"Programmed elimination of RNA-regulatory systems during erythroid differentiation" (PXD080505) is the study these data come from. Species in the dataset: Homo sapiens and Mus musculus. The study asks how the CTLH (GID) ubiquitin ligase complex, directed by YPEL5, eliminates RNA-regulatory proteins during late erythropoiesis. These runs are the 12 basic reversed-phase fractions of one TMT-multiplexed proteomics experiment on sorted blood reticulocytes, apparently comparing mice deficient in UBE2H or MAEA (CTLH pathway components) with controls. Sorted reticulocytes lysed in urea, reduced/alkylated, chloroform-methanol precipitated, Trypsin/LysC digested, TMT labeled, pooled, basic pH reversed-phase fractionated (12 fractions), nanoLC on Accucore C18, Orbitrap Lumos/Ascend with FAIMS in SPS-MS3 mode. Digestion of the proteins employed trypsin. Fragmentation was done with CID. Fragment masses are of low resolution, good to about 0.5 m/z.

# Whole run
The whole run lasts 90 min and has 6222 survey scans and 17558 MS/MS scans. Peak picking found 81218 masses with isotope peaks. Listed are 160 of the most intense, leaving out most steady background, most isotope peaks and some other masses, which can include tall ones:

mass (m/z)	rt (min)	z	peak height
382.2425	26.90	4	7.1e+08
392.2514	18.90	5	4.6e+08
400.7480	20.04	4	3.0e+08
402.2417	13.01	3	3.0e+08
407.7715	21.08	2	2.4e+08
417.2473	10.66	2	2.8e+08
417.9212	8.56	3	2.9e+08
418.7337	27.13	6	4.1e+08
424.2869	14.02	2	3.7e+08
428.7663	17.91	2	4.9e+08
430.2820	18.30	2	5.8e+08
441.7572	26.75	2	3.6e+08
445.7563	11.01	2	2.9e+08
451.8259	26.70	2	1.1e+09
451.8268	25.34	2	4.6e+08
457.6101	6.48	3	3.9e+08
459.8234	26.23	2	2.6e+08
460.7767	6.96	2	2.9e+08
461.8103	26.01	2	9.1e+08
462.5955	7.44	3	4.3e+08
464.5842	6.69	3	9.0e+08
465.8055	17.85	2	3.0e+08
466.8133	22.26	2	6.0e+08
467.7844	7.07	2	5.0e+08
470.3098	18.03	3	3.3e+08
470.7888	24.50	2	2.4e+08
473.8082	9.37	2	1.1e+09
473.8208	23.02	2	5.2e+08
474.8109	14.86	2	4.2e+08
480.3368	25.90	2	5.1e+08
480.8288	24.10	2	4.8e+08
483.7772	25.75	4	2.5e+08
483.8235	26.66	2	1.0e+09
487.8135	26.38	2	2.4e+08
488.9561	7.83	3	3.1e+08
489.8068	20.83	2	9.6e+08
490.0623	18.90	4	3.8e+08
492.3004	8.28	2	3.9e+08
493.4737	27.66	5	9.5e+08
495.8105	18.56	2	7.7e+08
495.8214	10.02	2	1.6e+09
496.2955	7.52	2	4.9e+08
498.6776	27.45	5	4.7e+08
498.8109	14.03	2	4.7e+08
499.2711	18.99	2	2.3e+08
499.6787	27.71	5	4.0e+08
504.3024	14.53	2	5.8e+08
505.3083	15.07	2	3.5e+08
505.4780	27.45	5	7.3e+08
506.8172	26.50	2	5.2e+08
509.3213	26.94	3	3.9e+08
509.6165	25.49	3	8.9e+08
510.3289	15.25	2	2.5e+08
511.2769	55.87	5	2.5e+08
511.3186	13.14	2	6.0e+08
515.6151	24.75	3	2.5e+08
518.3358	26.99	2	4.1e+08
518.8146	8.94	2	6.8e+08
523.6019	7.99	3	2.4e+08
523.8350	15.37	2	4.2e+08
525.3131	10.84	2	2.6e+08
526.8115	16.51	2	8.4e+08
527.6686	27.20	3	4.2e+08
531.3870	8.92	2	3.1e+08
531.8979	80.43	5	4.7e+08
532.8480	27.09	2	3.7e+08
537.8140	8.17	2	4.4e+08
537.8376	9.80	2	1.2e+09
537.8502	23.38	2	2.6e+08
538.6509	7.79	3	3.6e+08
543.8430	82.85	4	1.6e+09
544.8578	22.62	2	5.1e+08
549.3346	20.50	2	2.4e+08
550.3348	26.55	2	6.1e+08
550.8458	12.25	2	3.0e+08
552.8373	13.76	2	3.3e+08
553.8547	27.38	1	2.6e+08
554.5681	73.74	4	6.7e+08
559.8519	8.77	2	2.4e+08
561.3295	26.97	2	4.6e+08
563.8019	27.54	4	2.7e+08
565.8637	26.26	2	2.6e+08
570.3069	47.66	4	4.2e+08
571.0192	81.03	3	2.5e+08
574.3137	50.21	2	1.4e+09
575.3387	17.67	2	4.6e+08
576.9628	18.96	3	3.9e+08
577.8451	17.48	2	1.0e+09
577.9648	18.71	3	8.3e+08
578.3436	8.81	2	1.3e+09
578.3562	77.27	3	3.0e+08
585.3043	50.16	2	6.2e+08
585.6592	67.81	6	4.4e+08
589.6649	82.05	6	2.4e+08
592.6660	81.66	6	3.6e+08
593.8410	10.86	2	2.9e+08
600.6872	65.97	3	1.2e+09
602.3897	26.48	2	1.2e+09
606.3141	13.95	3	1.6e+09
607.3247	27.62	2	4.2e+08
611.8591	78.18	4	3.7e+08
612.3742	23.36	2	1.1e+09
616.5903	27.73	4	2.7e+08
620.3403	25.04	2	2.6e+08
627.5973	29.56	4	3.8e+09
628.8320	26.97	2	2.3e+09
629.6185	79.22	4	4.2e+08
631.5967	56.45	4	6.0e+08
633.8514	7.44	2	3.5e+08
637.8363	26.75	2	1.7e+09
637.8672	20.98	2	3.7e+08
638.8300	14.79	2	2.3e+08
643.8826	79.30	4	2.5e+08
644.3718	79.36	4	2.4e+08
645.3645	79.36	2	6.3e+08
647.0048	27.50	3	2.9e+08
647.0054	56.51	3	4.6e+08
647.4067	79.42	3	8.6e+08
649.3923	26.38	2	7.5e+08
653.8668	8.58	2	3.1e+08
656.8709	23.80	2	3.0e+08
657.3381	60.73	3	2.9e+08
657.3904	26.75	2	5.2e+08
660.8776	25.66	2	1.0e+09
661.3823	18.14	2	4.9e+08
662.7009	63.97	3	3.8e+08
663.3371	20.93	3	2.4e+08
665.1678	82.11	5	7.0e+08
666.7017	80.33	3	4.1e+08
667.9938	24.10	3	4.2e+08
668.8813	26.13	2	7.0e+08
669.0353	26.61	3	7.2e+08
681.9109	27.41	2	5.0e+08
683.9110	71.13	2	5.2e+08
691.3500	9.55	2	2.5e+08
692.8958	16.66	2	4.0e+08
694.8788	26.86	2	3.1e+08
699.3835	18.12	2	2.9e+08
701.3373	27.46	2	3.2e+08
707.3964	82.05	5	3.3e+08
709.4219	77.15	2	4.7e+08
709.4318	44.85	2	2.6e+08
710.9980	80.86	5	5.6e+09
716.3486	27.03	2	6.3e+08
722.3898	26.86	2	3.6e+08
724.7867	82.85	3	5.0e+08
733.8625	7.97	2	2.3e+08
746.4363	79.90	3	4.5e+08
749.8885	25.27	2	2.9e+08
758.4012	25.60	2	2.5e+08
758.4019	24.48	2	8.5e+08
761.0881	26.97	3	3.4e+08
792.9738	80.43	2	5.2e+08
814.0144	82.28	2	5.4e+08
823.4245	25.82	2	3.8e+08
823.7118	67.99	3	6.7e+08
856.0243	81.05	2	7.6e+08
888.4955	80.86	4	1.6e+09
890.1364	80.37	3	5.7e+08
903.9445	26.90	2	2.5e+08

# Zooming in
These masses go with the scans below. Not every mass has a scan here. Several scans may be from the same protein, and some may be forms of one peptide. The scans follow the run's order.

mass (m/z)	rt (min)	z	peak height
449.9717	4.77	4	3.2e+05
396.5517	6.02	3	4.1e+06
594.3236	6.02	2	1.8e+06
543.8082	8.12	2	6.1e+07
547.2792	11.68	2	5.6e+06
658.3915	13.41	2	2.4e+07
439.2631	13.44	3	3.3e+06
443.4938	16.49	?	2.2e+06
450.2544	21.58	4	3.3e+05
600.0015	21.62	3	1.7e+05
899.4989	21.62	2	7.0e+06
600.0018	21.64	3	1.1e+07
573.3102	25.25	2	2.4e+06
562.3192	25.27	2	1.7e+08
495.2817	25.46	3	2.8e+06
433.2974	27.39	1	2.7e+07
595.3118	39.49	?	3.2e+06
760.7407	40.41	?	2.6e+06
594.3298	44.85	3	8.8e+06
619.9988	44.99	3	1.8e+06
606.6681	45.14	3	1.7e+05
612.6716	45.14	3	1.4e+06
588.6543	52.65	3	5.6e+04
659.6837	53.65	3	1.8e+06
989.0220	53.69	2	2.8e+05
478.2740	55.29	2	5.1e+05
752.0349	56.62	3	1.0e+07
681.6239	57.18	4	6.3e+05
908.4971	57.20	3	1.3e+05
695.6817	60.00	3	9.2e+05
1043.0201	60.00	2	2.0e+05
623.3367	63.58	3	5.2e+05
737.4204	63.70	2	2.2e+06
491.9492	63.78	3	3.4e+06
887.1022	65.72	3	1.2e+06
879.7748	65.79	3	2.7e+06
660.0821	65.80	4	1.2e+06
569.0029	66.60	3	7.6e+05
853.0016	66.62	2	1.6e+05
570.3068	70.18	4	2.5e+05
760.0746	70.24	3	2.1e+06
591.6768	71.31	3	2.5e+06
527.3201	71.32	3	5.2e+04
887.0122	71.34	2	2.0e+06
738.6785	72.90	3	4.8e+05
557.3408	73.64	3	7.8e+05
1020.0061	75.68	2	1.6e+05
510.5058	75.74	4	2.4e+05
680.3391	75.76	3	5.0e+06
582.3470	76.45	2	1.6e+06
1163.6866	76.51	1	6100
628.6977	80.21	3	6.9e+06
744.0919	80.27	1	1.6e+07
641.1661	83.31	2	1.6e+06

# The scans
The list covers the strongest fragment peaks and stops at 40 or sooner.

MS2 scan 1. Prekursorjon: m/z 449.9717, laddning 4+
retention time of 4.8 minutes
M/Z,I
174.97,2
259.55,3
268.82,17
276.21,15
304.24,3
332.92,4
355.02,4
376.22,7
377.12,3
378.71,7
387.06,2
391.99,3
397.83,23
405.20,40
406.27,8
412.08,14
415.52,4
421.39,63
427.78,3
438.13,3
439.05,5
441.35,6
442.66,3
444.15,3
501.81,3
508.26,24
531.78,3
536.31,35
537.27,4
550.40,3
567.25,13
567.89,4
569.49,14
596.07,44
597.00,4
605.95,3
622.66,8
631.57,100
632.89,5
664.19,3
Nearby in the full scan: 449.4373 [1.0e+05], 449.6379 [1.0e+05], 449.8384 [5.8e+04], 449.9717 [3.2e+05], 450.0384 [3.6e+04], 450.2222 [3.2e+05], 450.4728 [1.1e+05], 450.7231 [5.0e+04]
Identified fragments: y2 = 276.21 | y3 = 405.20 | y4 = 536.31 | y4++ = 268.82 | y12++ = 605.95 | b9++ = 531.78 | b10++ = 567.25 | b11++ = 596.07 | b11+++ = 397.83 | b12++ = 631.57 | b12+++ = 421.39 | b14+++ = 508.26 | b4-H2O = 569.49 | y4 M+1 = 537.27
Likeliest peptide: (tmt)-AATNSHHGGAGAMETR
Certainty: very strong, 99%
Protein: Bcl2-associated agonist of cell death (Bad, Q61337)

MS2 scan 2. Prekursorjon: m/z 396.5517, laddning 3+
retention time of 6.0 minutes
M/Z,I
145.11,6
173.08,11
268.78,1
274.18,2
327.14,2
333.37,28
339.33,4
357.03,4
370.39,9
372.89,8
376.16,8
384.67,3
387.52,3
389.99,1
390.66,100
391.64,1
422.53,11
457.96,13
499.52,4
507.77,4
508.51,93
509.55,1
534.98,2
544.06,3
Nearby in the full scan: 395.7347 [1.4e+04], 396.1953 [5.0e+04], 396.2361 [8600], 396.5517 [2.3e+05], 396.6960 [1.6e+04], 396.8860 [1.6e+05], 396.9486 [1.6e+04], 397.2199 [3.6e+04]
Identified fragments: y1 = 376.16 | y4++ = 372.89 | y5++ = 422.53 | y6++ = 457.96 | y7++ = 508.51 | y7+++ = 339.33 | y8++ = 544.06 | y7-H2O+++ = 333.37 | a2 = 145.11 | b2 or b4++ = 173.08 | precursor-H2O+++ = 390.66
Likeliest peptide: TATAVAHC(cam)K(tmt)
Certainty: very strong, 99%
Protein: Small ribosomal subunit protein uS9 (Rps16, P14131)

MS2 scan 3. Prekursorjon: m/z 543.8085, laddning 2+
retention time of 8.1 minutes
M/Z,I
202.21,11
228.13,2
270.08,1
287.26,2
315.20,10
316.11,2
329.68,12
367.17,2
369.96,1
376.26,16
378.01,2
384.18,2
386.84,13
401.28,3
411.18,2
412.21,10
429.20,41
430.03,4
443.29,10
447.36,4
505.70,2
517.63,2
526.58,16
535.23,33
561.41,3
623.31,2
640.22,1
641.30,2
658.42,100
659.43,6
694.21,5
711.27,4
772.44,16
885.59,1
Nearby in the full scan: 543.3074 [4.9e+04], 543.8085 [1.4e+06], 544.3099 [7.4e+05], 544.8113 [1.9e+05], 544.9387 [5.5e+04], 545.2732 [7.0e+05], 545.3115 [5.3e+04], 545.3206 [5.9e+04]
Identified fragments: y1 = 376.26 | y2 = 447.36 | y3 = 561.41 | y4 = 658.42 | y4++ = 329.68 | y5 = 772.44 | y5++ = 386.84 | y6++ = 443.29 | b2 = 202.21 | b3 = 315.20 | b4 = 429.20 | b7 = 711.27 | b4-H2O = 411.18 | b4-NH3 = 412.21 | b6-NH3 = 623.31 | b7-NH3 = 694.21 | a4 = 401.28 | precursor-H2O++ = 535.23 | b4 M+1 = 430.03 | y4 M+1 = 659.43
Likeliest peptide: SNLNPNAK(tmt)
Certainty: very strong, 99%
Protein: Polyadenylate-binding protein-interacting protein 2 (Paip2, Q9D6V8)

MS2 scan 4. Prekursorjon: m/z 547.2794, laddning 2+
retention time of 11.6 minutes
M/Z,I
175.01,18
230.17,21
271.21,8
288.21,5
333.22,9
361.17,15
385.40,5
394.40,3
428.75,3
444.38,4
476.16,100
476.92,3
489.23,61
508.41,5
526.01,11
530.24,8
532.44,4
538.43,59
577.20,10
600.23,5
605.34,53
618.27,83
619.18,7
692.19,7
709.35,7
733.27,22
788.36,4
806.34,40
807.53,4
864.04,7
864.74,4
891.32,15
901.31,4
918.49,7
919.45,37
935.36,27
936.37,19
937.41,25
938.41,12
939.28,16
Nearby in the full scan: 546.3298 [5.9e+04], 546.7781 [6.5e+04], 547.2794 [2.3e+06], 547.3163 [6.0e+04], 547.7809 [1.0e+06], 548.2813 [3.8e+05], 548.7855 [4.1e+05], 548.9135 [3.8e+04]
Identified fragments: y1 = 175.01 | y2 = 288.21 | y4 = 489.23 | y5 = 618.27 | y6 = 733.27 | b1 = 361.17 | b2 = 476.16 | b3 = 605.34 | b4 = 692.19 | b5 = 806.34 | b6 = 919.45 | y2-NH3 = 271.21 | y5-H2O = 600.23 | b5-H2O = 788.36 | b6-H2O = 901.31 | a1 = 333.22 | a3 = 577.20 | a6 = 891.32 | precursor-H2O++ = 538.43 | y5 M+1 = 619.18 | b5 M+1 = 807.53
Likeliest peptide: (tmt)-MDESNLR
Certainty: very strong, 99%
Protein: Low molecular weight phosphotyrosine protein phosphatase (Acp1, Q9D358)

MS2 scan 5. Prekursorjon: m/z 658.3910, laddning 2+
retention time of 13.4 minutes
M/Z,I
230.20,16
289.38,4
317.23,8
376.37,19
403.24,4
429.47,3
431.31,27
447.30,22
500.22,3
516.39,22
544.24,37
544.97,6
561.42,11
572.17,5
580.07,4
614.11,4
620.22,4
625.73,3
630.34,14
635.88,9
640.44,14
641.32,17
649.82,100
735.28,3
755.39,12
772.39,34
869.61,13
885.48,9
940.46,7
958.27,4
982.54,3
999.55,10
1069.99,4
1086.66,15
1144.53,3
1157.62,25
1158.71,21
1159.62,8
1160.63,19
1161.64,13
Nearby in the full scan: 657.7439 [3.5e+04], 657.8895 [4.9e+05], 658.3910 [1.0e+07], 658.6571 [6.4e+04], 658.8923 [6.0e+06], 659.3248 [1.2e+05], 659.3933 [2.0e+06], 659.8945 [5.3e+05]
Relative to scan 3, this peptide measures about 229.16 Da heavier. Shared peaks include scan 3's y1, y2, y3 and y5. Moved by the same mass: that scan's b2 to 431.31, b3 to 544.24, b7 to 940.46.
Identified fragments: y1 = 376.37 | y2 = 447.30 | y3 = 561.42 | y5 = 772.39 | y6 = 885.48 | y7 = 999.55 | y7++ = 500.22 | b1 = 317.23 | b2 = 431.31 | b3 = 544.24 | b5 = 755.39 | b7 = 940.46 | y7-NH3 = 982.54 | b4-H2O = 640.44 | a2 = 403.24 | a3 = 516.39 | a4 = 630.34 | b4-NH3 or y4-NH3 = 641.32
Likeliest peptide: (tmt)-SNLNPNAK(tmt)
Certainty: very strong, 98%
Protein: Polyadenylate-binding protein-interacting protein 2 (Paip2, Q9D6V8)

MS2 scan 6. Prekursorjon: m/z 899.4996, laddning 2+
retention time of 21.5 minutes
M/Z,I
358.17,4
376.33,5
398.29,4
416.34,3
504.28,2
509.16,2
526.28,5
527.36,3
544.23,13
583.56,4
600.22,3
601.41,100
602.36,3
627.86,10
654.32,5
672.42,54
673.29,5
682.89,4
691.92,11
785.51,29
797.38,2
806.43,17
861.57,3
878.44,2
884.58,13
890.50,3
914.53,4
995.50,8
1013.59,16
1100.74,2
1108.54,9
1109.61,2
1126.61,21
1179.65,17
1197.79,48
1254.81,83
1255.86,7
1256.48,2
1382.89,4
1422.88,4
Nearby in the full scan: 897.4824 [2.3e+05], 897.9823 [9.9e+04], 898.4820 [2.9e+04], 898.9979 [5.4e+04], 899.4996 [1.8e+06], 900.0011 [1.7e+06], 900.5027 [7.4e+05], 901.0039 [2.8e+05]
Identified fragments: y1 = 376.33 | y2 = 504.28 | y3 = 601.41 | y4 = 672.42 | y6 = 884.58 | y8 = 1100.74 | y10 = 1254.81 | y10++ = 627.86 | y11 = 1382.89 | y11++ = 691.92 | y13++ = 806.43 | b4 = 416.34 | b5 = 544.23 | b9 = 914.53 | b11 = 1126.61 | b12 = 1197.79 | b14 = 1422.88 | y1-H2O = 358.17 | y3-H2O = 583.56 | y4-H2O = 654.32 | b4-H2O = 398.29 | b5-H2O = 526.28 | b10-H2O = 995.50 | b11-H2O = 1108.54 | b12-H2O = 1179.65 | y5 or b8 = 785.51 | b10 or y7 = 1013.59 | precursor-H2O++ = 890.50 | y3 M+1 = 602.36 | y4 M+1 = 673.29 | y10 M+1 = 1255.86
Likeliest peptide: SVTQQPGSEVIAPQK(tmt)
Certainty: very strong, 99%
Protein: Valine--tRNA ligase (Vars1, Q9Z1Q9)

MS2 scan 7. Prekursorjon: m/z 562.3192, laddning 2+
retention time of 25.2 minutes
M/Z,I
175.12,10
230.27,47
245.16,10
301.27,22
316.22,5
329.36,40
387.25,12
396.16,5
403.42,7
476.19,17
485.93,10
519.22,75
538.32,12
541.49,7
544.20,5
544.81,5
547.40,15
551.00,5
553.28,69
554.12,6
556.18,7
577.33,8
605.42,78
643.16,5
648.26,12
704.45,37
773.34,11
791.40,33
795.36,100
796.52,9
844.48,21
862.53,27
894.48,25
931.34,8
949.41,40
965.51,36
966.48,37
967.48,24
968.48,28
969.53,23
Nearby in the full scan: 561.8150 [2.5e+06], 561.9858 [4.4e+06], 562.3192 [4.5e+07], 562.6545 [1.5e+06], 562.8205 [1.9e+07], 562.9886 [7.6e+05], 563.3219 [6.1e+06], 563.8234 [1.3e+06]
Identified fragments: y1 = 175.12 | y5 = 519.22 | y6 = 648.26 | y7 = 795.36 | b1 = 329.36 | b2 = 476.19 | b3 = 605.42 | b4 = 704.45 | b5 = 791.40 | b6 = 862.53 | b7 = 949.41 | y2-NH3 = 245.16 | b5-H2O = 773.34 | b6-H2O = 844.48 | b7-H2O = 931.34 | a1 = 301.27 | a3 = 577.33 | precursor-H2O++ = 553.28 | y7 M+1 = 796.52
Likeliest peptide: (tmt)-VFEVSASR
Certainty: very strong, 99%
Protein: Leucine--tRNA ligase, cytoplasmic (Lars1, Q8BMJ2)

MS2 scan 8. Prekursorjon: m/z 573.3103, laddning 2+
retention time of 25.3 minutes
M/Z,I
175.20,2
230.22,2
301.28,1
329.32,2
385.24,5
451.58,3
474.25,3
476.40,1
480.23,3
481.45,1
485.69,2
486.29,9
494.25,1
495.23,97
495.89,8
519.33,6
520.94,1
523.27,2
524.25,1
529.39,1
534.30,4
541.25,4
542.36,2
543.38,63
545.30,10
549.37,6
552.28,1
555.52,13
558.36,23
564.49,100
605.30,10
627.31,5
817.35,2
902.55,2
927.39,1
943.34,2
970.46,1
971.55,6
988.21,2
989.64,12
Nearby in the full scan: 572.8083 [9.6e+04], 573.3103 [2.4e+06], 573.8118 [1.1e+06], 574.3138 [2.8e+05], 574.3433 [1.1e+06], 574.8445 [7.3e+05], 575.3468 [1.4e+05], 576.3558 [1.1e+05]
Identified fragments: y1 = 175.20 | y5 = 519.33 | b1 = 329.32 | b3 = 627.31 | b7 = 971.55 | precursor-H2O++ = 564.49
Likeliest peptide: (tmt)-VFEVSASR with a sodium ion in place of a proton (+21.982 Da); the site is not settled
Certainty: weak, 40%
Protein: Leucine--tRNA ligase, cytoplasmic (Lars1, Q8BMJ2), if the peptide is right

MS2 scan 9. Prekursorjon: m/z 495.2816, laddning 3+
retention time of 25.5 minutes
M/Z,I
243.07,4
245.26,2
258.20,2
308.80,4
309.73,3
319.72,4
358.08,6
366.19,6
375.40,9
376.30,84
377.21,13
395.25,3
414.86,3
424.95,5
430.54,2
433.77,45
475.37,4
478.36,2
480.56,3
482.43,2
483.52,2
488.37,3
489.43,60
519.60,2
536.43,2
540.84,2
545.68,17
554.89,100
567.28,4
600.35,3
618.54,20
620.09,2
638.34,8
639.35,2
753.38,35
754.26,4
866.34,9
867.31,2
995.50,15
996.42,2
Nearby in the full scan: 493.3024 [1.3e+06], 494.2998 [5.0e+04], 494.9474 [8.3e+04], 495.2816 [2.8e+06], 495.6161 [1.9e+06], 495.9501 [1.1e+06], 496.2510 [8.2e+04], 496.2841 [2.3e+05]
Identified fragments: y1 = 376.30 | y2 = 489.43 | y3 = 618.54 | y4++ = 366.19 | b4 = 395.25 | b6 = 567.28 | b7 = 638.34 | b7++ = 319.72 | b8 = 753.38 | b9 = 866.34 | b9++ = 433.77 | b10 = 995.50 | b11++ = 554.89 | y3-H2O = 600.35 | y8++ or b11-H2O++ = 545.68 | b7 M+1 = 639.35 | b8 M+1 = 754.26 | b9 M+1 = 867.31 | b10 M+1 = 996.42
Likeliest peptide: HSVATAADLELK(tmt)
Certainty: very strong, 99%
Protein: Proteasome adapter and scaffold protein ECM29 (Ecpas, Q6PDI5)

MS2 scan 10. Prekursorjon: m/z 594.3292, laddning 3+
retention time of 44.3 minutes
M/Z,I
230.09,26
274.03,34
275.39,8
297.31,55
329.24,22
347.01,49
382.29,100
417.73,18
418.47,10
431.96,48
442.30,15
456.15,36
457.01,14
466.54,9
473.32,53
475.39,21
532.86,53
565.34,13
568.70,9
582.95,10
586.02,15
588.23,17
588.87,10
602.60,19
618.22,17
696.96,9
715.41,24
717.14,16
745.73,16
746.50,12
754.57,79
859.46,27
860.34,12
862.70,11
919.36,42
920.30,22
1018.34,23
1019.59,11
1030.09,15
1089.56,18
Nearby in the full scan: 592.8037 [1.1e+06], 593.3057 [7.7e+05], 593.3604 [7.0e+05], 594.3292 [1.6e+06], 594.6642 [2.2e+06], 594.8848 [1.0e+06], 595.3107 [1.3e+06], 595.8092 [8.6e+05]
Identified fragments: y2 = 274.03 | y5 = 618.22 | y6 = 717.14 | y8 = 919.36 | y9 = 1018.34 | y10 = 1089.56 | b2 = 456.15 | b3++ = 297.31 | b4++ = 347.01 | b5++ = 382.29 | b6++ = 431.96 | b7++ = 475.39 | b8++ = 532.86 | b11++ = 696.96 | b12++ = 754.57 | a3 = 565.34 | precursor-H2O+++ = 588.23 | b2 M+1 = 457.01 | y8 M+1 = 920.30
Likeliest peptide: (tmt)-LLHVAVSDVNDDVR
Certainty: very strong, 99%
Protein: 26S proteasome non-ATPase regulatory subunit 1 (Psmd1, Q3TXS7)

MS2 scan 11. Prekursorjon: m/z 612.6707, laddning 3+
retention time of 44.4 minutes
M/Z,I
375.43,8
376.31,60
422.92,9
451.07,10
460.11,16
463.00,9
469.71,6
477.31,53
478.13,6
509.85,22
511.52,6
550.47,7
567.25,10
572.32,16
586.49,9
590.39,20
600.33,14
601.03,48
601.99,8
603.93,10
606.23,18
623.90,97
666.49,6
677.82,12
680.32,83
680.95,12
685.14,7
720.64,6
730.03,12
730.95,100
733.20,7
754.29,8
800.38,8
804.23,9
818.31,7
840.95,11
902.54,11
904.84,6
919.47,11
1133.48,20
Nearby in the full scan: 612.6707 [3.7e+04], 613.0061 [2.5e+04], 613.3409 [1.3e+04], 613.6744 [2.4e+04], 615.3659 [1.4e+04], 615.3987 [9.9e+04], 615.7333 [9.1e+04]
Identified fragments: y1 = 376.31 | y2 = 477.31 | y3 = 590.39 | b5 = 733.20 | b7 = 919.47 | b8++ = 509.85 | b9 = 1133.48 | b9++ = 567.25 | b10++ = 623.90 | b11++ = 680.32 | b12++ = 730.95 | y3-H2O = 572.32 | y9-H2O++ = 601.03 | b4-H2O = 600.33 | b7++ or b2 = 460.11 | y2 M+1 = 478.13
Likeliest peptide: (tmt)-ETTGDGEVDLLTK(tmt)
Certainty: very strong, 99%
Protein: ATP-binding cassette sub-family F member 2 (Abcf2, Q99LE6)

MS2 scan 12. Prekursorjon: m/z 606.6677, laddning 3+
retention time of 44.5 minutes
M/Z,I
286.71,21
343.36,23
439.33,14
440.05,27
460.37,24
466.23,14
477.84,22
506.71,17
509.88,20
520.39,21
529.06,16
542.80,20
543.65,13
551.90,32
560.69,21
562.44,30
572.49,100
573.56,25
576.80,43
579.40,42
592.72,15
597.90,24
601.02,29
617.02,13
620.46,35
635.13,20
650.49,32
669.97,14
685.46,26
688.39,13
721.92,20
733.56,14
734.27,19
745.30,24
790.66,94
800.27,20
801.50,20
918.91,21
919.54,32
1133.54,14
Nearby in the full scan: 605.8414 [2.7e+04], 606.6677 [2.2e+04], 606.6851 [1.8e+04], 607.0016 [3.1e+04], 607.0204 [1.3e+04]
Relative to scan 11, this peptide measures about 18.01 Da lighter. The peaks in common include scan 11's b5, b7, b8++ and b9. Moved by the same mass: that scan's y3 to 572.49.
Identified fragments: y3 = 572.49 | y3++ = 286.71 | y4 = 685.46 | y4++ = 343.36 | b5 = 733.56 | b6 = 790.66 | b7 = 919.54 | b8++ = 509.88 | b9 = 1133.54 | y10-H2O++ = 620.46 | b2 or b7++ = 460.37 | y3 M+1 = 573.56
Likeliest peptide: (tmt)-ETTGDGEVDLLT(-h2o)K(tmt)
Certainty: strong, 90%
Protein: ATP-binding cassette sub-family F member 2 (Abcf2, Q99LE6)

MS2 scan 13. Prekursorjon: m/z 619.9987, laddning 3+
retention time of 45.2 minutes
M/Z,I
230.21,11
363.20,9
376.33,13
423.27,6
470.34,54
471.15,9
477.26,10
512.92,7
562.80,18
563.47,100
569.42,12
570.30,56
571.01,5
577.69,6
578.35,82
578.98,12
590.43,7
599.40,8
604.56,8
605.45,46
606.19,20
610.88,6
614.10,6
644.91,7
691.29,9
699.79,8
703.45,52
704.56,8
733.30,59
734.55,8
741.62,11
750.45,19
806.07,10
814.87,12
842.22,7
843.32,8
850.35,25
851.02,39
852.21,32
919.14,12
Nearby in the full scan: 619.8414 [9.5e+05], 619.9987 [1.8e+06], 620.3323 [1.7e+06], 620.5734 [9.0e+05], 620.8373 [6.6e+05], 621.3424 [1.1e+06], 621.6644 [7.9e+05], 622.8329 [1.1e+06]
Relative to scan 11, the neutral mass is about 21.98 Da heavier. Shared peaks include scan 11's b5, y1, y2 and y3. Moved by the same mass, divided by the ion's charge: scan 11's b9++ to 578.35.
Identified fragments: y1 = 376.33 | y2 = 477.26 | y3 = 590.43 | y4 = 703.45 | y6++ = 470.34 | y8++ = 563.47 | y11++ = 699.79 | y12++ = 750.45 | b5 = 733.30 | b9++ = 578.35 | b9-H2O++ = 569.42 | b12++ or y12-H2O++ = 741.62 | precursor-H2O+++ = 614.10 | y4 M+1 = 704.56
Likeliest peptide: (tmt)-ETTGDGEVDLLTK(tmt) + a sodium ion in place of a proton (+21.982 Da) (site open)
Certainty: strong, 90%
Protein: ATP-binding cassette sub-family F member 2 (Abcf2, Q99LE6)

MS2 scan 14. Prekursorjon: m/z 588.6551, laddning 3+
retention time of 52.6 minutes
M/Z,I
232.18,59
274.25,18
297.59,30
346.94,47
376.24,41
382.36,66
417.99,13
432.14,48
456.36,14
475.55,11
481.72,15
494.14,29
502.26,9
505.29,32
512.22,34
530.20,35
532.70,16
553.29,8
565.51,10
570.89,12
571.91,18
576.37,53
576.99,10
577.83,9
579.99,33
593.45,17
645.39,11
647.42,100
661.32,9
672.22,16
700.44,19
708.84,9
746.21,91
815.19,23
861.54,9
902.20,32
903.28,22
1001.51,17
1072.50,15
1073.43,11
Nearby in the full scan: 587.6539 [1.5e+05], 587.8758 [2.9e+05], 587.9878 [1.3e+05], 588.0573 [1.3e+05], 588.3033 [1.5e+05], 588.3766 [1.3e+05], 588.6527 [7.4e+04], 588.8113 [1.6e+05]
Compared with scan 10, the neutral mass is about 17.02 Da lighter. The peaks in common include scan 10's b2, b3++, b4++, b5++, b6++, b7++, b8++ and y2. Moved by the same mass, divided by the ion's charge: that scan's b12++ to 746.21, y6 to 700.44, y9 to 1001.51, y10 to 1072.50.
Identified fragments: y2 = 274.25 | y6 = 700.44 | y9 = 1001.51 | y10 = 1072.50 | b2 = 456.36 | b3 = 593.45 | b3++ = 297.59 | b4++ = 346.94 | b5++ = 382.36 | b6++ = 432.14 | b7++ = 475.55 | b8++ = 532.70 | b12++ = 746.21 | a3 = 565.51 | y10 M+1 = 1073.43
Likeliest peptide: (tmt)-LLHVAVSDVN(-nh3)DDVR
Certainty: moderate, 70%
Protein: 26S proteasome non-ATPase regulatory subunit 1 (Psmd1, Q3TXS7), if the peptide is right

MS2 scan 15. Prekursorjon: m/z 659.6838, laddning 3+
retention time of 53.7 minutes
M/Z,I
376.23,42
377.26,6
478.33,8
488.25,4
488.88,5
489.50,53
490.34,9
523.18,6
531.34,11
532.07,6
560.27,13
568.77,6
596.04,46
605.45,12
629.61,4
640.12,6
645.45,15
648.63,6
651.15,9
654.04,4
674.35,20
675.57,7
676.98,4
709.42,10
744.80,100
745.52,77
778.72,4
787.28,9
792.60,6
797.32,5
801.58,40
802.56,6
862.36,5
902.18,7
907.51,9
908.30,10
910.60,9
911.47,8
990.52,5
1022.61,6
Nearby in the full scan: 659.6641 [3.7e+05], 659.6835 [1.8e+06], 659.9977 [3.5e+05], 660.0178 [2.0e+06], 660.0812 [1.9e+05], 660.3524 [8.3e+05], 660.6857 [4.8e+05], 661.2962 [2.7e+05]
Identified fragments: y1 = 376.23 | y3 = 560.27 | y4 = 674.35 | y12++ = 745.52 | b2 = 488.25 | b6 = 862.36 | b8++ = 531.34 | b9++ = 596.04 | b11++ = 709.42 | b12++ = 744.80 | b13++ = 801.58 | y1 M+1 = 377.26
Likeliest peptide: (tmt)-EEMDGAQAELNALK(tmt)
Certainty: very strong, 99%
Protein: Tumor susceptibility gene 101 protein (Tsg101, Q61187)

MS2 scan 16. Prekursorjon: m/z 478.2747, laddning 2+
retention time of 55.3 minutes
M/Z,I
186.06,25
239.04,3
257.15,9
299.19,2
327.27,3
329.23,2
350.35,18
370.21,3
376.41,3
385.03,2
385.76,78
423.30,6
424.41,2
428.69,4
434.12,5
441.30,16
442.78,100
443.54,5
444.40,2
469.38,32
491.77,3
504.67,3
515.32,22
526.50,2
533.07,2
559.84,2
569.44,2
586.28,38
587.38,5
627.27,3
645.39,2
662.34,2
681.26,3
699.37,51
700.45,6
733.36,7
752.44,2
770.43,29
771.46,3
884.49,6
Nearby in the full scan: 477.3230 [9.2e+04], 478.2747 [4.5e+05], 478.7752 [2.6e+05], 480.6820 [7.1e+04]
Identified fragments: y2 = 257.15 | y3 = 370.21 | y4 = 441.30 | y6 = 627.27 | b1 = 329.23 | b3 = 515.32 | b4 = 586.28 | b5 = 699.37 | y2-H2O = 239.04 | y4-H2O = 423.30 | precursor-H2O++ = 469.38 | y4-H2O M+1 = 424.41 | b4 M+1 = 587.38 | b5 M+1 = 700.45
Likeliest peptide: (tmt)-VDAALHT
Certainty: very strong, 99%
Protein: N-alpha-acetyltransferase 35, NatC auxiliary subunit (Naa35, Q6PHQ8)

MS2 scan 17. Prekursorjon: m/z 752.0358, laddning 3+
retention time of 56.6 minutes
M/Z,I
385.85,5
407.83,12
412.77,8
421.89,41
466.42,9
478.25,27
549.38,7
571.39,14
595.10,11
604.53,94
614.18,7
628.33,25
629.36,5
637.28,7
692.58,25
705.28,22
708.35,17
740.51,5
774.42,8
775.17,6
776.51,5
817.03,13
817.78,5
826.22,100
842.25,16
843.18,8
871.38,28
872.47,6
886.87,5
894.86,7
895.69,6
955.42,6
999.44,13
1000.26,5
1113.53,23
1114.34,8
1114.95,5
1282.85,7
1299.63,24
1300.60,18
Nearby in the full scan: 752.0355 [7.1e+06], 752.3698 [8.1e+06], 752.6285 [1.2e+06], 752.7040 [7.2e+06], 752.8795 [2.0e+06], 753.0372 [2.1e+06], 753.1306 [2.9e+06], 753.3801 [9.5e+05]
Identified fragments: y5 = 708.35 | y6 = 871.38 | y7 = 999.44 | y8 = 1113.53 | y9 = 1299.63 | y12++ = 826.22 | b4 = 705.28 | b5 = 842.25 | b5++ = 421.89 | b6 = 955.42 | b6++ = 478.25 | b7++ = 571.39 | b8++ = 628.33 | b9++ = 692.58 | b12++ = 894.86 | y12-H2O++ = 817.03 | b5 M+1 = 843.18 | y6 M+1 = 872.47 | y7 M+1 = 1000.26 | y8 M+1 = 1114.34 | y9 M+1 = 1300.60
Likeliest peptide: (tmt)-C(cam)VDTHIWNQYLEYQR
Certainty: very strong, 99%
Protein: Damage-control phosphatase ARMT1 (Armt1, A6H630)

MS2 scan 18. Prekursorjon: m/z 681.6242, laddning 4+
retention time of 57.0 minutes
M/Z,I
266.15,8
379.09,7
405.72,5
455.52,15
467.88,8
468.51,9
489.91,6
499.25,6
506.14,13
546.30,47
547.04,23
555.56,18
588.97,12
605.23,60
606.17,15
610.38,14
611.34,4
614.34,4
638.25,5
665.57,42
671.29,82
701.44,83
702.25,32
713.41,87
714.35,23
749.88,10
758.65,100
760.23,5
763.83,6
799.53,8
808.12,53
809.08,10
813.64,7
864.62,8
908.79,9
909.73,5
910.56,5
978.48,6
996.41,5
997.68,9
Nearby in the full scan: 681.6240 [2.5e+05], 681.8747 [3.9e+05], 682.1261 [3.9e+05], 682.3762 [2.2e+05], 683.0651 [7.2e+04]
Identified fragments: y9++ = 588.97 | y11++ = 701.44 | y12++ = 758.65 | y12+++ = 506.14 | y13++ = 808.12 | y14++ = 864.62 | y17+++ = 671.29 | b4 = 614.34 | b5 = 713.41 | b7++ = 455.52 | b8 = 996.41 | b9++ = 555.56 | b8-H2O = 978.48 | b5 M+1 = 714.35
Likeliest peptide: (tmt)-TEPGVPVSLVNPQPSSGHFSTK(tmt)
Certainty: strong, 90%
Protein: Leucine--tRNA ligase, cytoplasmic (Lars1, Q8BMJ2)

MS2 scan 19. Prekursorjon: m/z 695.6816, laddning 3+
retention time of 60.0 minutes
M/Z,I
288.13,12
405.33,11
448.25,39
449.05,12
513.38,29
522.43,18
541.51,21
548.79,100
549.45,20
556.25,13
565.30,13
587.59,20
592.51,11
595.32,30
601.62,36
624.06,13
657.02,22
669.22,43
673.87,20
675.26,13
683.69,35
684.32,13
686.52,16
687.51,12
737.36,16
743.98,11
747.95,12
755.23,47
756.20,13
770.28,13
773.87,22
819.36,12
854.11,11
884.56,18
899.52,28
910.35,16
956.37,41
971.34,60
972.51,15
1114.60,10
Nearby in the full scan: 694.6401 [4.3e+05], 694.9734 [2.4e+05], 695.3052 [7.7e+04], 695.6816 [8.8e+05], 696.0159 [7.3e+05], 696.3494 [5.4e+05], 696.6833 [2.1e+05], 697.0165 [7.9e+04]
Identified fragments: y2 = 288.13 | y3 = 448.25 | y4 = 595.32 | y5 = 755.23 | y6 = 884.56 | y7 = 971.34 | y9++ = 565.30 | b3 = 541.51 | b4 = 669.22 | b5 = 770.28 | b8++ = 522.43 | b9 = 1114.60 | b10++ = 601.62 | b13++ = 819.36 | b14++ = 899.52 | y9-H2O++ = 556.25 | b9-H2O++ = 548.79 | b10-H2O++ = 592.51 | b11-H2O++ = 657.02 | b15++ or b7 = 956.37 | y5 M+1 = 756.20 | y7 M+1 = 972.51
Likeliest peptide: (tmt)-VVLQTGESASEC(cam)FC(cam)LR
Certainty: very strong, 99%
Protein: Trafficking protein particle complex subunit 11 (Trappc11, B2RXC1)

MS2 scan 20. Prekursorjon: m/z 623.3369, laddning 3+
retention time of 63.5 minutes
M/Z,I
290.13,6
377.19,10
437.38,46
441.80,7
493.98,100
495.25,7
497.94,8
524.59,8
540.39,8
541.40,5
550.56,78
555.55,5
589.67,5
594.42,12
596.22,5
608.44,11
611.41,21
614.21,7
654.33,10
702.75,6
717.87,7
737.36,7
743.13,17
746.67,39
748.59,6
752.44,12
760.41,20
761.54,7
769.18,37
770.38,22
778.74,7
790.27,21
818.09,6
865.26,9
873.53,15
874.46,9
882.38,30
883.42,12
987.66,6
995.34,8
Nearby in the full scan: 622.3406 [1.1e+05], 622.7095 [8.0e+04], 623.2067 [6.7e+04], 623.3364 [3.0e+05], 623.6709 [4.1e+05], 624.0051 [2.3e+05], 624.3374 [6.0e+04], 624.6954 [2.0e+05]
Identified fragments: y2 = 290.13 | y3 = 377.19 | y5 = 654.33 | y6 = 769.18 | y7 = 882.38 | y7++ = 441.80 | y8 = 995.34 | b6 = 760.41 | b7 = 873.53 | b7++ = 437.38 | b8++ = 493.98 | b9++ = 550.56 | b12++ = 746.67 | b13++ = 790.27 | b6 M+1 = 761.54 | b7 M+1 = 874.46 | y7 M+1 = 883.42
Likeliest peptide: (tmt)-VTSSGVLLLDNYSDR
Certainty: very strong, 99%
Protein: 3',5'-cyclic-AMP phosphodiesterase 4D (Pde4d, Q01063) (or a close relative)

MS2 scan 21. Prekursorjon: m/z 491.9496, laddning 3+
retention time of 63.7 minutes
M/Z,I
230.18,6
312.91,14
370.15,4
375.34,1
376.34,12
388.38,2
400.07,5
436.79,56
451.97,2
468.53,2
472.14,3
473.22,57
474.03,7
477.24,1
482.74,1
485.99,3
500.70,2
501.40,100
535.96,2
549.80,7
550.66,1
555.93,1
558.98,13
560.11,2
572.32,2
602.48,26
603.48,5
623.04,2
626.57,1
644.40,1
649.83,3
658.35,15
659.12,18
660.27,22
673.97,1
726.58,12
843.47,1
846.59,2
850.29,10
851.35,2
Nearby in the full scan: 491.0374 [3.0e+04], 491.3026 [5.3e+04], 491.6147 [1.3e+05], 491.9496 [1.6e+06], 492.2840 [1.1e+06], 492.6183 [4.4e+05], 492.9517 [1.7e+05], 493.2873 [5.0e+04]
Identified fragments: y1 = 376.34 | y3 = 602.48 | y4++ = 370.15 | y5++ = 451.97 | y6++ = 501.40 | y7++ = 558.98 | b2 = 473.22 | b5++ = 436.79 | precursor-H2O+++ = 485.99 | b2 M+1 = 474.03 | y3 M+1 = 603.48
Likeliest peptide: (tmt)-QDVYDLLK(tmt) plus a sodium ion in place of a proton (+21.982 Da), site not determined
Certainty: strong, 90%
Protein: 26S proteasome non-ATPase regulatory subunit 1 (Psmd1, Q3TXS7)

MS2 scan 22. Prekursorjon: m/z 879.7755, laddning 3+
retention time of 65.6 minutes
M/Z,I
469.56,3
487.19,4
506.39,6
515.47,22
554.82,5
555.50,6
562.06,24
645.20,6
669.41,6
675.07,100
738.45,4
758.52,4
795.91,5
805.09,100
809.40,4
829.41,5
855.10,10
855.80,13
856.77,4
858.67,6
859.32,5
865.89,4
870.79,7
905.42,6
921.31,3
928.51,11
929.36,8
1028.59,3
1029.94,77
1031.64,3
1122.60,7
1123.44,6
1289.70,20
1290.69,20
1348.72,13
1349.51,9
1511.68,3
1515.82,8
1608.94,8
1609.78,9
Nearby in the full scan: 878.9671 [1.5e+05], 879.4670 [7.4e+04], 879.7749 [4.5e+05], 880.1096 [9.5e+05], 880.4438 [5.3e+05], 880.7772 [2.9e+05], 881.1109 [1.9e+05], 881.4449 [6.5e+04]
Identified fragments: y4 = 809.40 | y7 = 1122.60 | y7++ = 562.06 | y9 = 1348.72 | y9++ = 675.07 | y10 = 1511.68 | y11 = 1608.94 | y11++ = 805.09 | y12++ = 855.80 | b5 = 669.41 | b6 = 829.41 | b7 = 928.51 | b8++ = 515.47 | b10 = 1289.70 | b12 = 1515.82 | b12++ = 758.52 | y11-H2O++ = 795.91 | b9-H2O++ = 554.82 | b17-H2O++ = 1029.94 | b7 M+1 = 929.36 | y7 M+1 = 1123.44 | b10 M+1 = 1290.69 | y11 M+1 = 1609.78
Likeliest peptide: (tmt)-APASLC(cam)VTPYPEPSEC(cam)SWK(tmt)
Certainty: very strong, 99%
Protein: Valine--tRNA ligase (Vars1, Q9Z1Q9)

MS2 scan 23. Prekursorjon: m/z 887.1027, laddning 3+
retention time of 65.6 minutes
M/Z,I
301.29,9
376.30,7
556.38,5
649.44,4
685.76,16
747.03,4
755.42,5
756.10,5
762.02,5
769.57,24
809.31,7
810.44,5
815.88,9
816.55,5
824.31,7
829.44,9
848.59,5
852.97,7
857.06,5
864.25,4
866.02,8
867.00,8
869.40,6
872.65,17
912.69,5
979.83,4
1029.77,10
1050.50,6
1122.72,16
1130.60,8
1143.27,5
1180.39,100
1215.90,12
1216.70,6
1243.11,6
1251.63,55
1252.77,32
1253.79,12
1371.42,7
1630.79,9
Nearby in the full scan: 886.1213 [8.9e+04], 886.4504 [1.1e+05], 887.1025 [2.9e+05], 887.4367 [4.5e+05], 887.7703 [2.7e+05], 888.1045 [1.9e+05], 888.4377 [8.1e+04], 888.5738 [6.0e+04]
Relative to scan 22, this peptide measures about 21.98 Da heavier. The peaks in common include that scan's b6 and y7. Moved by the same mass, divided by the ion's charge: scan 22's b12++ to 769.57, y9++ to 685.76, y11 to 1630.79, y11++ to 815.88.
Identified fragments: y1 = 376.30 | y3 = 649.44 | y7 = 1122.72 | y9++ = 685.76 | y11 = 1630.79 | y11++ = 815.88 | y18++ = 1180.39 | b1 = 301.29 | b4 = 556.38 | b6 = 829.44 | b8 = 1029.77 | b12++ = 769.57
Likeliest peptide: (tmt)-APASLC(cam)VTPYPEPSEC(cam)SWK(tmt) with a sodium ion in place of a proton (+21.982 Da) (unlocalised)
Certainty: strong, 90%
Protein: Valine--tRNA ligase (Vars1, Q9Z1Q9)

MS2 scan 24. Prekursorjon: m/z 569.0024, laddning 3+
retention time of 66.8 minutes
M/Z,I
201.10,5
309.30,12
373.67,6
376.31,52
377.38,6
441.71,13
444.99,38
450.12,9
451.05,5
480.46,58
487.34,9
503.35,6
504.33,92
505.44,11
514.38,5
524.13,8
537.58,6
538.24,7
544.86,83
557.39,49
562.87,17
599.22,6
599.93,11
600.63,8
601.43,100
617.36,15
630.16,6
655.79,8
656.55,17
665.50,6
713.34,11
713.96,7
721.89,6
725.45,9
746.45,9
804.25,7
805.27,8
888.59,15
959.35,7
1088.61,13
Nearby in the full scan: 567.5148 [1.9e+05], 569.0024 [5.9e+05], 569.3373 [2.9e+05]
Identified fragments: y1 = 376.31 | y2 = 504.33 | y3 = 617.36 | y3++ = 309.30 | y4 = 746.45 | y4++ = 373.67 | b5 = 725.45 | b6 = 888.59 | b6++ = 444.99 | b7++ = 480.46 | b8 = 1088.61 | b8++ = 544.86 | b9++ = 601.43 | b10++ = 665.50 | y2-NH3 = 487.34 | y7-H2O++ = 538.24 | b10-H2O++ = 656.55 | y1 M+1 = 377.38 | y2 M+1 = 505.44
Likeliest peptide: (tmt)-VAPDLYAELQK(tmt)
Certainty: very strong, 99%
Protein: Damage-control phosphatase ARMT1 (Armt1, A6H630)

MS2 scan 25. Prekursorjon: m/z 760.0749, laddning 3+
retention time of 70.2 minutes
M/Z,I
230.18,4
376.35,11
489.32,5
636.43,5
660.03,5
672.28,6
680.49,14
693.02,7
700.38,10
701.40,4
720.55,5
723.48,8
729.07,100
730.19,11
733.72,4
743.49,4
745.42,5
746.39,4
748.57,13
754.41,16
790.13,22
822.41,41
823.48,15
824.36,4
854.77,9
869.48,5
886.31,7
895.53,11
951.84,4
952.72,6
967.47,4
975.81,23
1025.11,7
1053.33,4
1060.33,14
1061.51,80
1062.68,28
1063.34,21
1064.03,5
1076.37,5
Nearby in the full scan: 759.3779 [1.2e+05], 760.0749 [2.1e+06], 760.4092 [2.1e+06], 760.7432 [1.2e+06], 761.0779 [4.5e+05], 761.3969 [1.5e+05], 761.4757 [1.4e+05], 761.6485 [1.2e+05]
Identified fragments: y1 = 376.35 | y2 = 489.32 | y3 = 636.43 | y4 = 723.48 | y13++ = 790.13 | y14++ = 854.77 | y16++ = 975.81 | b4 = 700.38 | b12++ = 729.07 | b15++ = 895.53 | precursor-H2O+++ = 754.41 | b4 M+1 = 701.40
Likeliest peptide: (tmt)-VNQELAGYTGGDVSFIK(tmt) + a sodium ion in place of a proton (+21.982 Da) (site open)
Certainty: strong, 90%
Protein: Sorting and assembly machinery component 50 homolog (Samm50, Q8BGH2)

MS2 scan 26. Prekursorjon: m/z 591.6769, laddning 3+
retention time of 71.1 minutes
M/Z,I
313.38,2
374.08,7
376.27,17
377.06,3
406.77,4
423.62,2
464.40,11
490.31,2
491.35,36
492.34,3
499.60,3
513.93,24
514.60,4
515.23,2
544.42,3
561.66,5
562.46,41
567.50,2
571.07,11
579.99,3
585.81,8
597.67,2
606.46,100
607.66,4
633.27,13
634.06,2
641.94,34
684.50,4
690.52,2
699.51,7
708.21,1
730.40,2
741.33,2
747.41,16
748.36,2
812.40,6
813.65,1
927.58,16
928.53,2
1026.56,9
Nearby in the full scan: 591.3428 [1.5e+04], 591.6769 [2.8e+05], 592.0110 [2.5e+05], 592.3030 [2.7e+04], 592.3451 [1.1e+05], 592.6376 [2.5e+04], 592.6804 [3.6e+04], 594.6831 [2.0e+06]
Identified fragments: y1 = 376.27 | y2 = 491.35 | y3 = 562.46 | y4 = 633.27 | y5 = 747.41 | b4 = 684.50 | b5 = 741.33 | b6 = 812.40 | b6++ = 406.77 | b7 = 927.58 | b7++ = 464.40 | b8 = 1026.56 | b8++ = 513.93 | b9++ = 571.07 | b10++ = 606.46 | b11++ = 641.94 | b12++ = 699.51 | y3-H2O = 544.42 | y5-NH3 = 730.40 | b12-H2O++ = 690.52 | precursor-H2O+++ = 585.81 | y2 M+1 = 492.34 | y5 M+1 = 748.36 | b7 M+1 = 928.53
Likeliest peptide: (tmt)-LLDLGADVNAADK(tmt)
Certainty: very strong, 99%
Protein: Ankyrin repeat and SOCS box protein 6 (Asb6, Q91ZU1)

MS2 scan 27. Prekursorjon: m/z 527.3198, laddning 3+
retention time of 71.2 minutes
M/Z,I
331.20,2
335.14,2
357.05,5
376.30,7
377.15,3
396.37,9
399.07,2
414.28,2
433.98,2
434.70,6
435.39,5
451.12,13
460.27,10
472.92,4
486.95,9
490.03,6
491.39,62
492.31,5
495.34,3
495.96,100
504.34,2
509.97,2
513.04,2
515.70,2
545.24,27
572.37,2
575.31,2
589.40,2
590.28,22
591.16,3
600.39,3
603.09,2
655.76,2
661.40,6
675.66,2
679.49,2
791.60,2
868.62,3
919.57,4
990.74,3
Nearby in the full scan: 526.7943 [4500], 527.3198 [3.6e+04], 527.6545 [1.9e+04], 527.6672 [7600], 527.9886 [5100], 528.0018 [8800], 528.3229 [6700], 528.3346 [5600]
Identified fragments: y1 = 376.30 | y2 = 491.39 | y3 = 590.28 | y4 = 661.40 | y4++ = 331.20 | y7++ = 495.34 | b5++ = 396.37 | b6 = 919.57 | b6++ = 460.27 | b7 = 990.74 | b7++ = 495.96 | b8++ = 545.24 | y3-H2O = 572.37 | b6-H2O++ = 451.12 | b7-H2O++ or y7-NH3++ = 486.95 | y2 M+1 = 492.31 | y3 M+1 = 591.16
Likeliest peptide: (tmt)-FLTLSQAVDK(tmt)
Certainty: very strong, 99%
Protein: Leucine--tRNA ligase, cytoplasmic (Lars1, Q8BMJ2)

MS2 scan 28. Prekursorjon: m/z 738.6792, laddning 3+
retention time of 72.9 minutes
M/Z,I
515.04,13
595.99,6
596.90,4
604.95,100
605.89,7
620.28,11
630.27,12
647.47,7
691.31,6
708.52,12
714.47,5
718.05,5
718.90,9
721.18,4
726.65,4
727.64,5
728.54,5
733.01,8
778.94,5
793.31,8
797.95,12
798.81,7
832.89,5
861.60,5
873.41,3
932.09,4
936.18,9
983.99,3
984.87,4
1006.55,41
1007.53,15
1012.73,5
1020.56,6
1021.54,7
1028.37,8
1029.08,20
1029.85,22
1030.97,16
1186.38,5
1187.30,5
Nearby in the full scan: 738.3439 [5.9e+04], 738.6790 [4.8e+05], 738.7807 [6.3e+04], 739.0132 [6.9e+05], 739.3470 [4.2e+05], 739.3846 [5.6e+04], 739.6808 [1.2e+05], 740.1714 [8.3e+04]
Identified fragments: y5 = 630.27 | y9++ = 604.95 | y11++ = 718.90 | y13++ = 797.95 | y15++ = 936.18 | b3 = 620.28 | b4 = 691.31 | b7 = 1006.55 | b11++ = 793.31 | b12++ = 861.60 | b15++ = 1020.56 | b6-H2O = 873.41 | b10-H2O++ = 708.52 | precursor-H2O+++ = 733.01 | b7 M+1 = 1007.53
Likeliest peptide: (tmt)-NFEASLDWLQEHAC(cam)SR + a sodium ion in place of a proton (+21.982 Da) (site open)
Certainty: strong, 90%
Protein: Leucine--tRNA ligase, cytoplasmic (Lars1, Q8BMJ2)

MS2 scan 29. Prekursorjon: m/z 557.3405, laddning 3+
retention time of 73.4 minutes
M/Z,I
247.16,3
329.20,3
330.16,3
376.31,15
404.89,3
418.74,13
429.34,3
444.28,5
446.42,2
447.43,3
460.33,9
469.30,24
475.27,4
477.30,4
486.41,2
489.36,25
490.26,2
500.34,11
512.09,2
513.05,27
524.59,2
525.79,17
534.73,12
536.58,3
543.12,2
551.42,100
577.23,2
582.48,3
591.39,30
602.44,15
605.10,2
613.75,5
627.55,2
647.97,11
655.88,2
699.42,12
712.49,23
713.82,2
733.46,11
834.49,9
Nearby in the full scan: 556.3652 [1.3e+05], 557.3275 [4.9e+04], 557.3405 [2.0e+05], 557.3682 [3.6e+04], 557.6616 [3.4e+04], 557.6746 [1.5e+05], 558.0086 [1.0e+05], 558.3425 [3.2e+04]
Identified fragments: y1 = 376.31 | y2 = 489.36 | y3 = 602.44 | y4 = 733.46 | y5 = 834.49 | y6++ = 486.41 | b1 = 329.20 | b2 = 444.28 | b5 = 699.42 | b6++ = 418.74 | b7++ = 469.30 | b8++ = 534.73 | b9++ = 591.39 | b10++ = 647.97 | y6-H2O++ = 477.30 | b7-H2O++ = 460.33 | b8-H2O++ = 525.79 | b9-H2O++ = 582.48 | precursor-H2O+++ = 551.42 | y2 M+1 = 490.26
Likeliest peptide: (tmt)-VDAALHTMLLK(tmt)
Certainty: very strong, 99%
Protein: N-alpha-acetyltransferase 35, NatC auxiliary subunit (Naa35, Q6PHQ8)

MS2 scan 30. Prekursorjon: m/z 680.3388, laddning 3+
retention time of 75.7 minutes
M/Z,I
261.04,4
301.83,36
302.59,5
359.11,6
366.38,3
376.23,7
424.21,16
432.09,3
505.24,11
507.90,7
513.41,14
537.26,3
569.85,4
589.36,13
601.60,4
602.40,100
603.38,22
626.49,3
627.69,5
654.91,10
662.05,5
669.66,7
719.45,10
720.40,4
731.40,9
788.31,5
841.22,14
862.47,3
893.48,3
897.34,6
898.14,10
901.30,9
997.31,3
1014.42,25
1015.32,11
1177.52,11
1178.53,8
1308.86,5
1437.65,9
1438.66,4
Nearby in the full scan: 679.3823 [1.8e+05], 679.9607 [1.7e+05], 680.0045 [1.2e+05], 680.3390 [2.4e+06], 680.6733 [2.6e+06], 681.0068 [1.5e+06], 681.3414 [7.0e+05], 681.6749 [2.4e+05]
Identified fragments: y1 = 376.23 | y2 = 505.24 | y3 = 602.40 | y4 = 731.40 | y4++ = 366.38 | y5 = 862.47 | y6++ = 513.41 | y7++ = 569.85 | y8++ = 626.49 | y9++ = 662.05 | y13++ = 841.22 | y14++ = 897.34 | b3 = 359.11 | b8 = 788.31 | b9 = 901.30 | b10 = 1014.42 | b10++ = 507.90 | b11 = 1177.52 | b11++ = 589.36 | b12++ = 654.91 | y3++ or b6++ = 301.83 | y10++ or b13++ = 719.45 | b13 or y10 = 1437.65 | y3 M+1 = 603.38 | b10 M+1 = 1015.32 | b11 M+1 = 1178.53
Likeliest peptide: NMIDAGDALIYMEPEK(tmt)
Certainty: very strong, 99%
Protein: Leucine--tRNA ligase, cytoplasmic (Lars1, Q8BMJ2)

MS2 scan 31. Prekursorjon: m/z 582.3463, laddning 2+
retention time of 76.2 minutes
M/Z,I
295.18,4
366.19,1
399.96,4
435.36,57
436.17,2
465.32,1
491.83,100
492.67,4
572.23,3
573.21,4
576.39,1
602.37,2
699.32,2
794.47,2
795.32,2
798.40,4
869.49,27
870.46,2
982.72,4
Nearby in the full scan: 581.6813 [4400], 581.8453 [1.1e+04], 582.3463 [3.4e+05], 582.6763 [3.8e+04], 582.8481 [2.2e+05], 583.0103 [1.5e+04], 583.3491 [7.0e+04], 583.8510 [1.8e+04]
Identified fragments: y2 = 295.18 | y3 = 366.19 | b5 = 699.32 | b6 = 798.40 | b7 = 869.49 | b8 = 982.72 | precursor-H2O++ = 573.21 | b7 M+1 = 870.46
Likeliest peptide: (tmt)-AVLGEVALY
Certainty: very strong, 99%
Protein: Valine--tRNA ligase (Vars1, Q9Z1Q9)

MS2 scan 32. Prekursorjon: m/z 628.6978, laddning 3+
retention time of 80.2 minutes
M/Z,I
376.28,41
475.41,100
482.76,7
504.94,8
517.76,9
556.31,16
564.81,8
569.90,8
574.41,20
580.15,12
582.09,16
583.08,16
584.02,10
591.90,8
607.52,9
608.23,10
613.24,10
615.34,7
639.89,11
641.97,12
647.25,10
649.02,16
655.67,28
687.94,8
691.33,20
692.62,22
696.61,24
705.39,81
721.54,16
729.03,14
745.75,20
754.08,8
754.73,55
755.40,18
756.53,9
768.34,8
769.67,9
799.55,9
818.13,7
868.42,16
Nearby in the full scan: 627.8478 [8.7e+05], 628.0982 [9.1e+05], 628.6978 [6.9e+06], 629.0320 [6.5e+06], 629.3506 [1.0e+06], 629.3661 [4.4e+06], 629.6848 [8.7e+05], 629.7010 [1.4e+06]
Identified fragments: y1 = 376.28 | y2 = 475.41 | y3 = 574.41 | y4 = 721.54 | y6++ = 482.76 | b5 = 580.15 | b10++ = 517.76 | b13++ = 705.39 | b14++ = 754.73 | y3-H2O = 556.31
Likeliest peptide: HEVTILGGLNEFVVK(tmt)
Certainty: very strong, 99%
Protein: Ubiquitin-conjugating enzyme E2 H (Ube2h, P62257)

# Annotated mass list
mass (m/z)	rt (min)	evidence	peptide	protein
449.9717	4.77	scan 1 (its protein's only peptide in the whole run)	(tmt)-AATNSHHGGAGAMETR	Bad (rests on one peptide)
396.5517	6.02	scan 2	TATAVAHC(cam)K(tmt)	Rps16
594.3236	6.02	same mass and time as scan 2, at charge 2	TATAVAHC(cam)K(tmt)	Rps16
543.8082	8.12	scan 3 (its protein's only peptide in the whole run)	SNLNPNAK(tmt)	Paip2 (rests on one peptide)
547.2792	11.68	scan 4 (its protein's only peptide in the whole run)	(tmt)-MDESNLR	Acp1 (rests on one peptide)
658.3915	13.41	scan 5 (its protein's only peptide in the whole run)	(tmt)-SNLNPNAK(tmt)	Paip2 (rests on one peptide)
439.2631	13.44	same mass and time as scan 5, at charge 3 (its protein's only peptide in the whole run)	(tmt)-SNLNPNAK(tmt)	Paip2 (rests on one peptide)
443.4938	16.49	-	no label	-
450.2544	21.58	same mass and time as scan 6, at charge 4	SVTQQPGSEVIAPQK(tmt)	Vars1
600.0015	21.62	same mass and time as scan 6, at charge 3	SVTQQPGSEVIAPQK(tmt)	Vars1
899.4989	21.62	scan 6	SVTQQPGSEVIAPQK(tmt)	Vars1
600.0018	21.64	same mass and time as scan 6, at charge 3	SVTQQPGSEVIAPQK(tmt)	Vars1
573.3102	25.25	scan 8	(tmt)-VFEVSASR with a sodium ion in place of a proton (+21.982 Da); the site is not settled (only a guess)	Lars1, if the peptide is right
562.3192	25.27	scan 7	(tmt)-VFEVSASR	Lars1
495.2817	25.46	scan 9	HSVATAADLELK(tmt)	Ecpas
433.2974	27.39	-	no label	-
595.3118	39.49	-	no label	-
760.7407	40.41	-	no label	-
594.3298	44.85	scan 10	(tmt)-LLHVAVSDVNDDVR	Psmd1
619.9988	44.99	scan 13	(tmt)-ETTGDGEVDLLTK(tmt), carrying a sodium ion in place of a proton (+21.982 Da) at an undetermined site	Abcf2
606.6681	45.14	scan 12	(tmt)-ETTGDGEVDLLT(-h2o)K(tmt)	Abcf2
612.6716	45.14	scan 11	(tmt)-ETTGDGEVDLLTK(tmt)	Abcf2
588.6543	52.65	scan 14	(tmt)-LLHVAVSDVN(-nh3)DDVR (uncertain)	Psmd1, if the peptide is right
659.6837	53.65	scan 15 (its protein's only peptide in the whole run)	(tmt)-EEMDGAQAELNALK(tmt)	Tsg101 (rests on one peptide)
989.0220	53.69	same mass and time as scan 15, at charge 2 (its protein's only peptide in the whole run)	(tmt)-EEMDGAQAELNALK(tmt)	Tsg101 (rests on one peptide)
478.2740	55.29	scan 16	(tmt)-VDAALHT	Naa35
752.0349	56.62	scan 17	(tmt)-C(cam)VDTHIWNQYLEYQR	Armt1
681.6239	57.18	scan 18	(tmt)-TEPGVPVSLVNPQPSSGHFSTK(tmt)	Lars1
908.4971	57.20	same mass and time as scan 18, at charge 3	(tmt)-TEPGVPVSLVNPQPSSGHFSTK(tmt)	Lars1
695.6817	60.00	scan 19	(tmt)-VVLQTGESASEC(cam)FC(cam)LR	Trappc11
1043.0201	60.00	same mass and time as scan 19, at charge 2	(tmt)-VVLQTGESASEC(cam)FC(cam)LR	Trappc11
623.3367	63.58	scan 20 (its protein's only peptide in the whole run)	(tmt)-VTSSGVLLLDNYSDR	Pde4d (or a close relative) (rests on one peptide)
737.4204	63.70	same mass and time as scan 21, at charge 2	(tmt)-QDVYDLLK(tmt), carrying a sodium ion in place of a proton (+21.982 Da) at an undetermined site	Psmd1
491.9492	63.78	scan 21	(tmt)-QDVYDLLK(tmt) plus a sodium ion in place of a proton (+21.982 Da), site not determined	Psmd1
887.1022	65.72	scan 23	(tmt)-APASLC(cam)VTPYPEPSEC(cam)SWK(tmt) with a sodium ion in place of a proton (+21.982 Da); the site is not settled	Vars1
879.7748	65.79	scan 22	(tmt)-APASLC(cam)VTPYPEPSEC(cam)SWK(tmt)	Vars1
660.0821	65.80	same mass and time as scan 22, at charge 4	(tmt)-APASLC(cam)VTPYPEPSEC(cam)SWK(tmt)	Vars1
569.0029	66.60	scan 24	(tmt)-VAPDLYAELQK(tmt)	Armt1
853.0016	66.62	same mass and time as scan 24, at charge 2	(tmt)-VAPDLYAELQK(tmt)	Armt1
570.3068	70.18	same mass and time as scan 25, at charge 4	(tmt)-VNQELAGYTGGDVSFIK(tmt) with a sodium ion in place of a proton (+21.982 Da) (unlocalised)	Samm50
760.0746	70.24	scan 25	(tmt)-VNQELAGYTGGDVSFIK(tmt) plus a sodium ion in place of a proton (+21.982 Da), site not determined	Samm50
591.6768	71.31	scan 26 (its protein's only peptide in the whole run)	(tmt)-LLDLGADVNAADK(tmt)	Asb6 (rests on one peptide)
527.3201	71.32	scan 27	(tmt)-FLTLSQAVDK(tmt)	Lars1
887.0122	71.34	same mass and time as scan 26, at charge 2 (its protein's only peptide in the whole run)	(tmt)-LLDLGADVNAADK(tmt)	Asb6 (rests on one peptide)
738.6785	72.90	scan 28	(tmt)-NFEASLDWLQEHAC(cam)SR with a sodium ion in place of a proton (+21.982 Da) (unlocalised)	Lars1
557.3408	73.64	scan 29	(tmt)-VDAALHTMLLK(tmt)	Naa35
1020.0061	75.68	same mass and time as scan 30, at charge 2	NMIDAGDALIYMEPEK(tmt)	Lars1
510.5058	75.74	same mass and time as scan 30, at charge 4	NMIDAGDALIYMEPEK(tmt)	Lars1
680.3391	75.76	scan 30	NMIDAGDALIYMEPEK(tmt)	Lars1
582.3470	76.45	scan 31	(tmt)-AVLGEVALY	Vars1
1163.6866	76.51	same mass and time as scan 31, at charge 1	(tmt)-AVLGEVALY	Vars1
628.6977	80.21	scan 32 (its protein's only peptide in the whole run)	HEVTILGGLNEFVVK(tmt)	Ube2h (rests on one peptide)
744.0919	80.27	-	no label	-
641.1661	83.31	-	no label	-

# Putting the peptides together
- Scans 6, 22, 23 and 31: 3 peptides of Valine--tRNA ligase (Vars1, Q9Z1Q9). These scans cover residues 202-210, 215-229 and 1081-1099 of its 1263 residues.
- Scans 7, 18, 27, 28 and 30: 5 peptides of Leucine--tRNA ligase, cytoplasmic (Lars1, Q8BMJ2). These scans cover residues 29-36, 499-514, 562-577, 726-735 and 1065-1086 of its 1178 residues. Scan 8 may belong here too.
- Scans 10 and 21: 2 peptides of 26S proteasome non-ATPase regulatory subunit 1 (Psmd1, Q3TXS7). These scans cover residues 491-498 and 602-615 of its 953 residues. Scan 14 may belong here too.
- Scans 16 and 29: 2 peptides of N-alpha-acetyltransferase 35, NatC auxiliary subunit (Naa35, Q6PHQ8). These scans cover residues 467-477 of its 725 residues.
- Scans 17 and 24: 2 peptides of Damage-control phosphatase ARMT1 (Armt1, A6H630). These scans cover residues 82-96 and 346-356 of its 439 residues.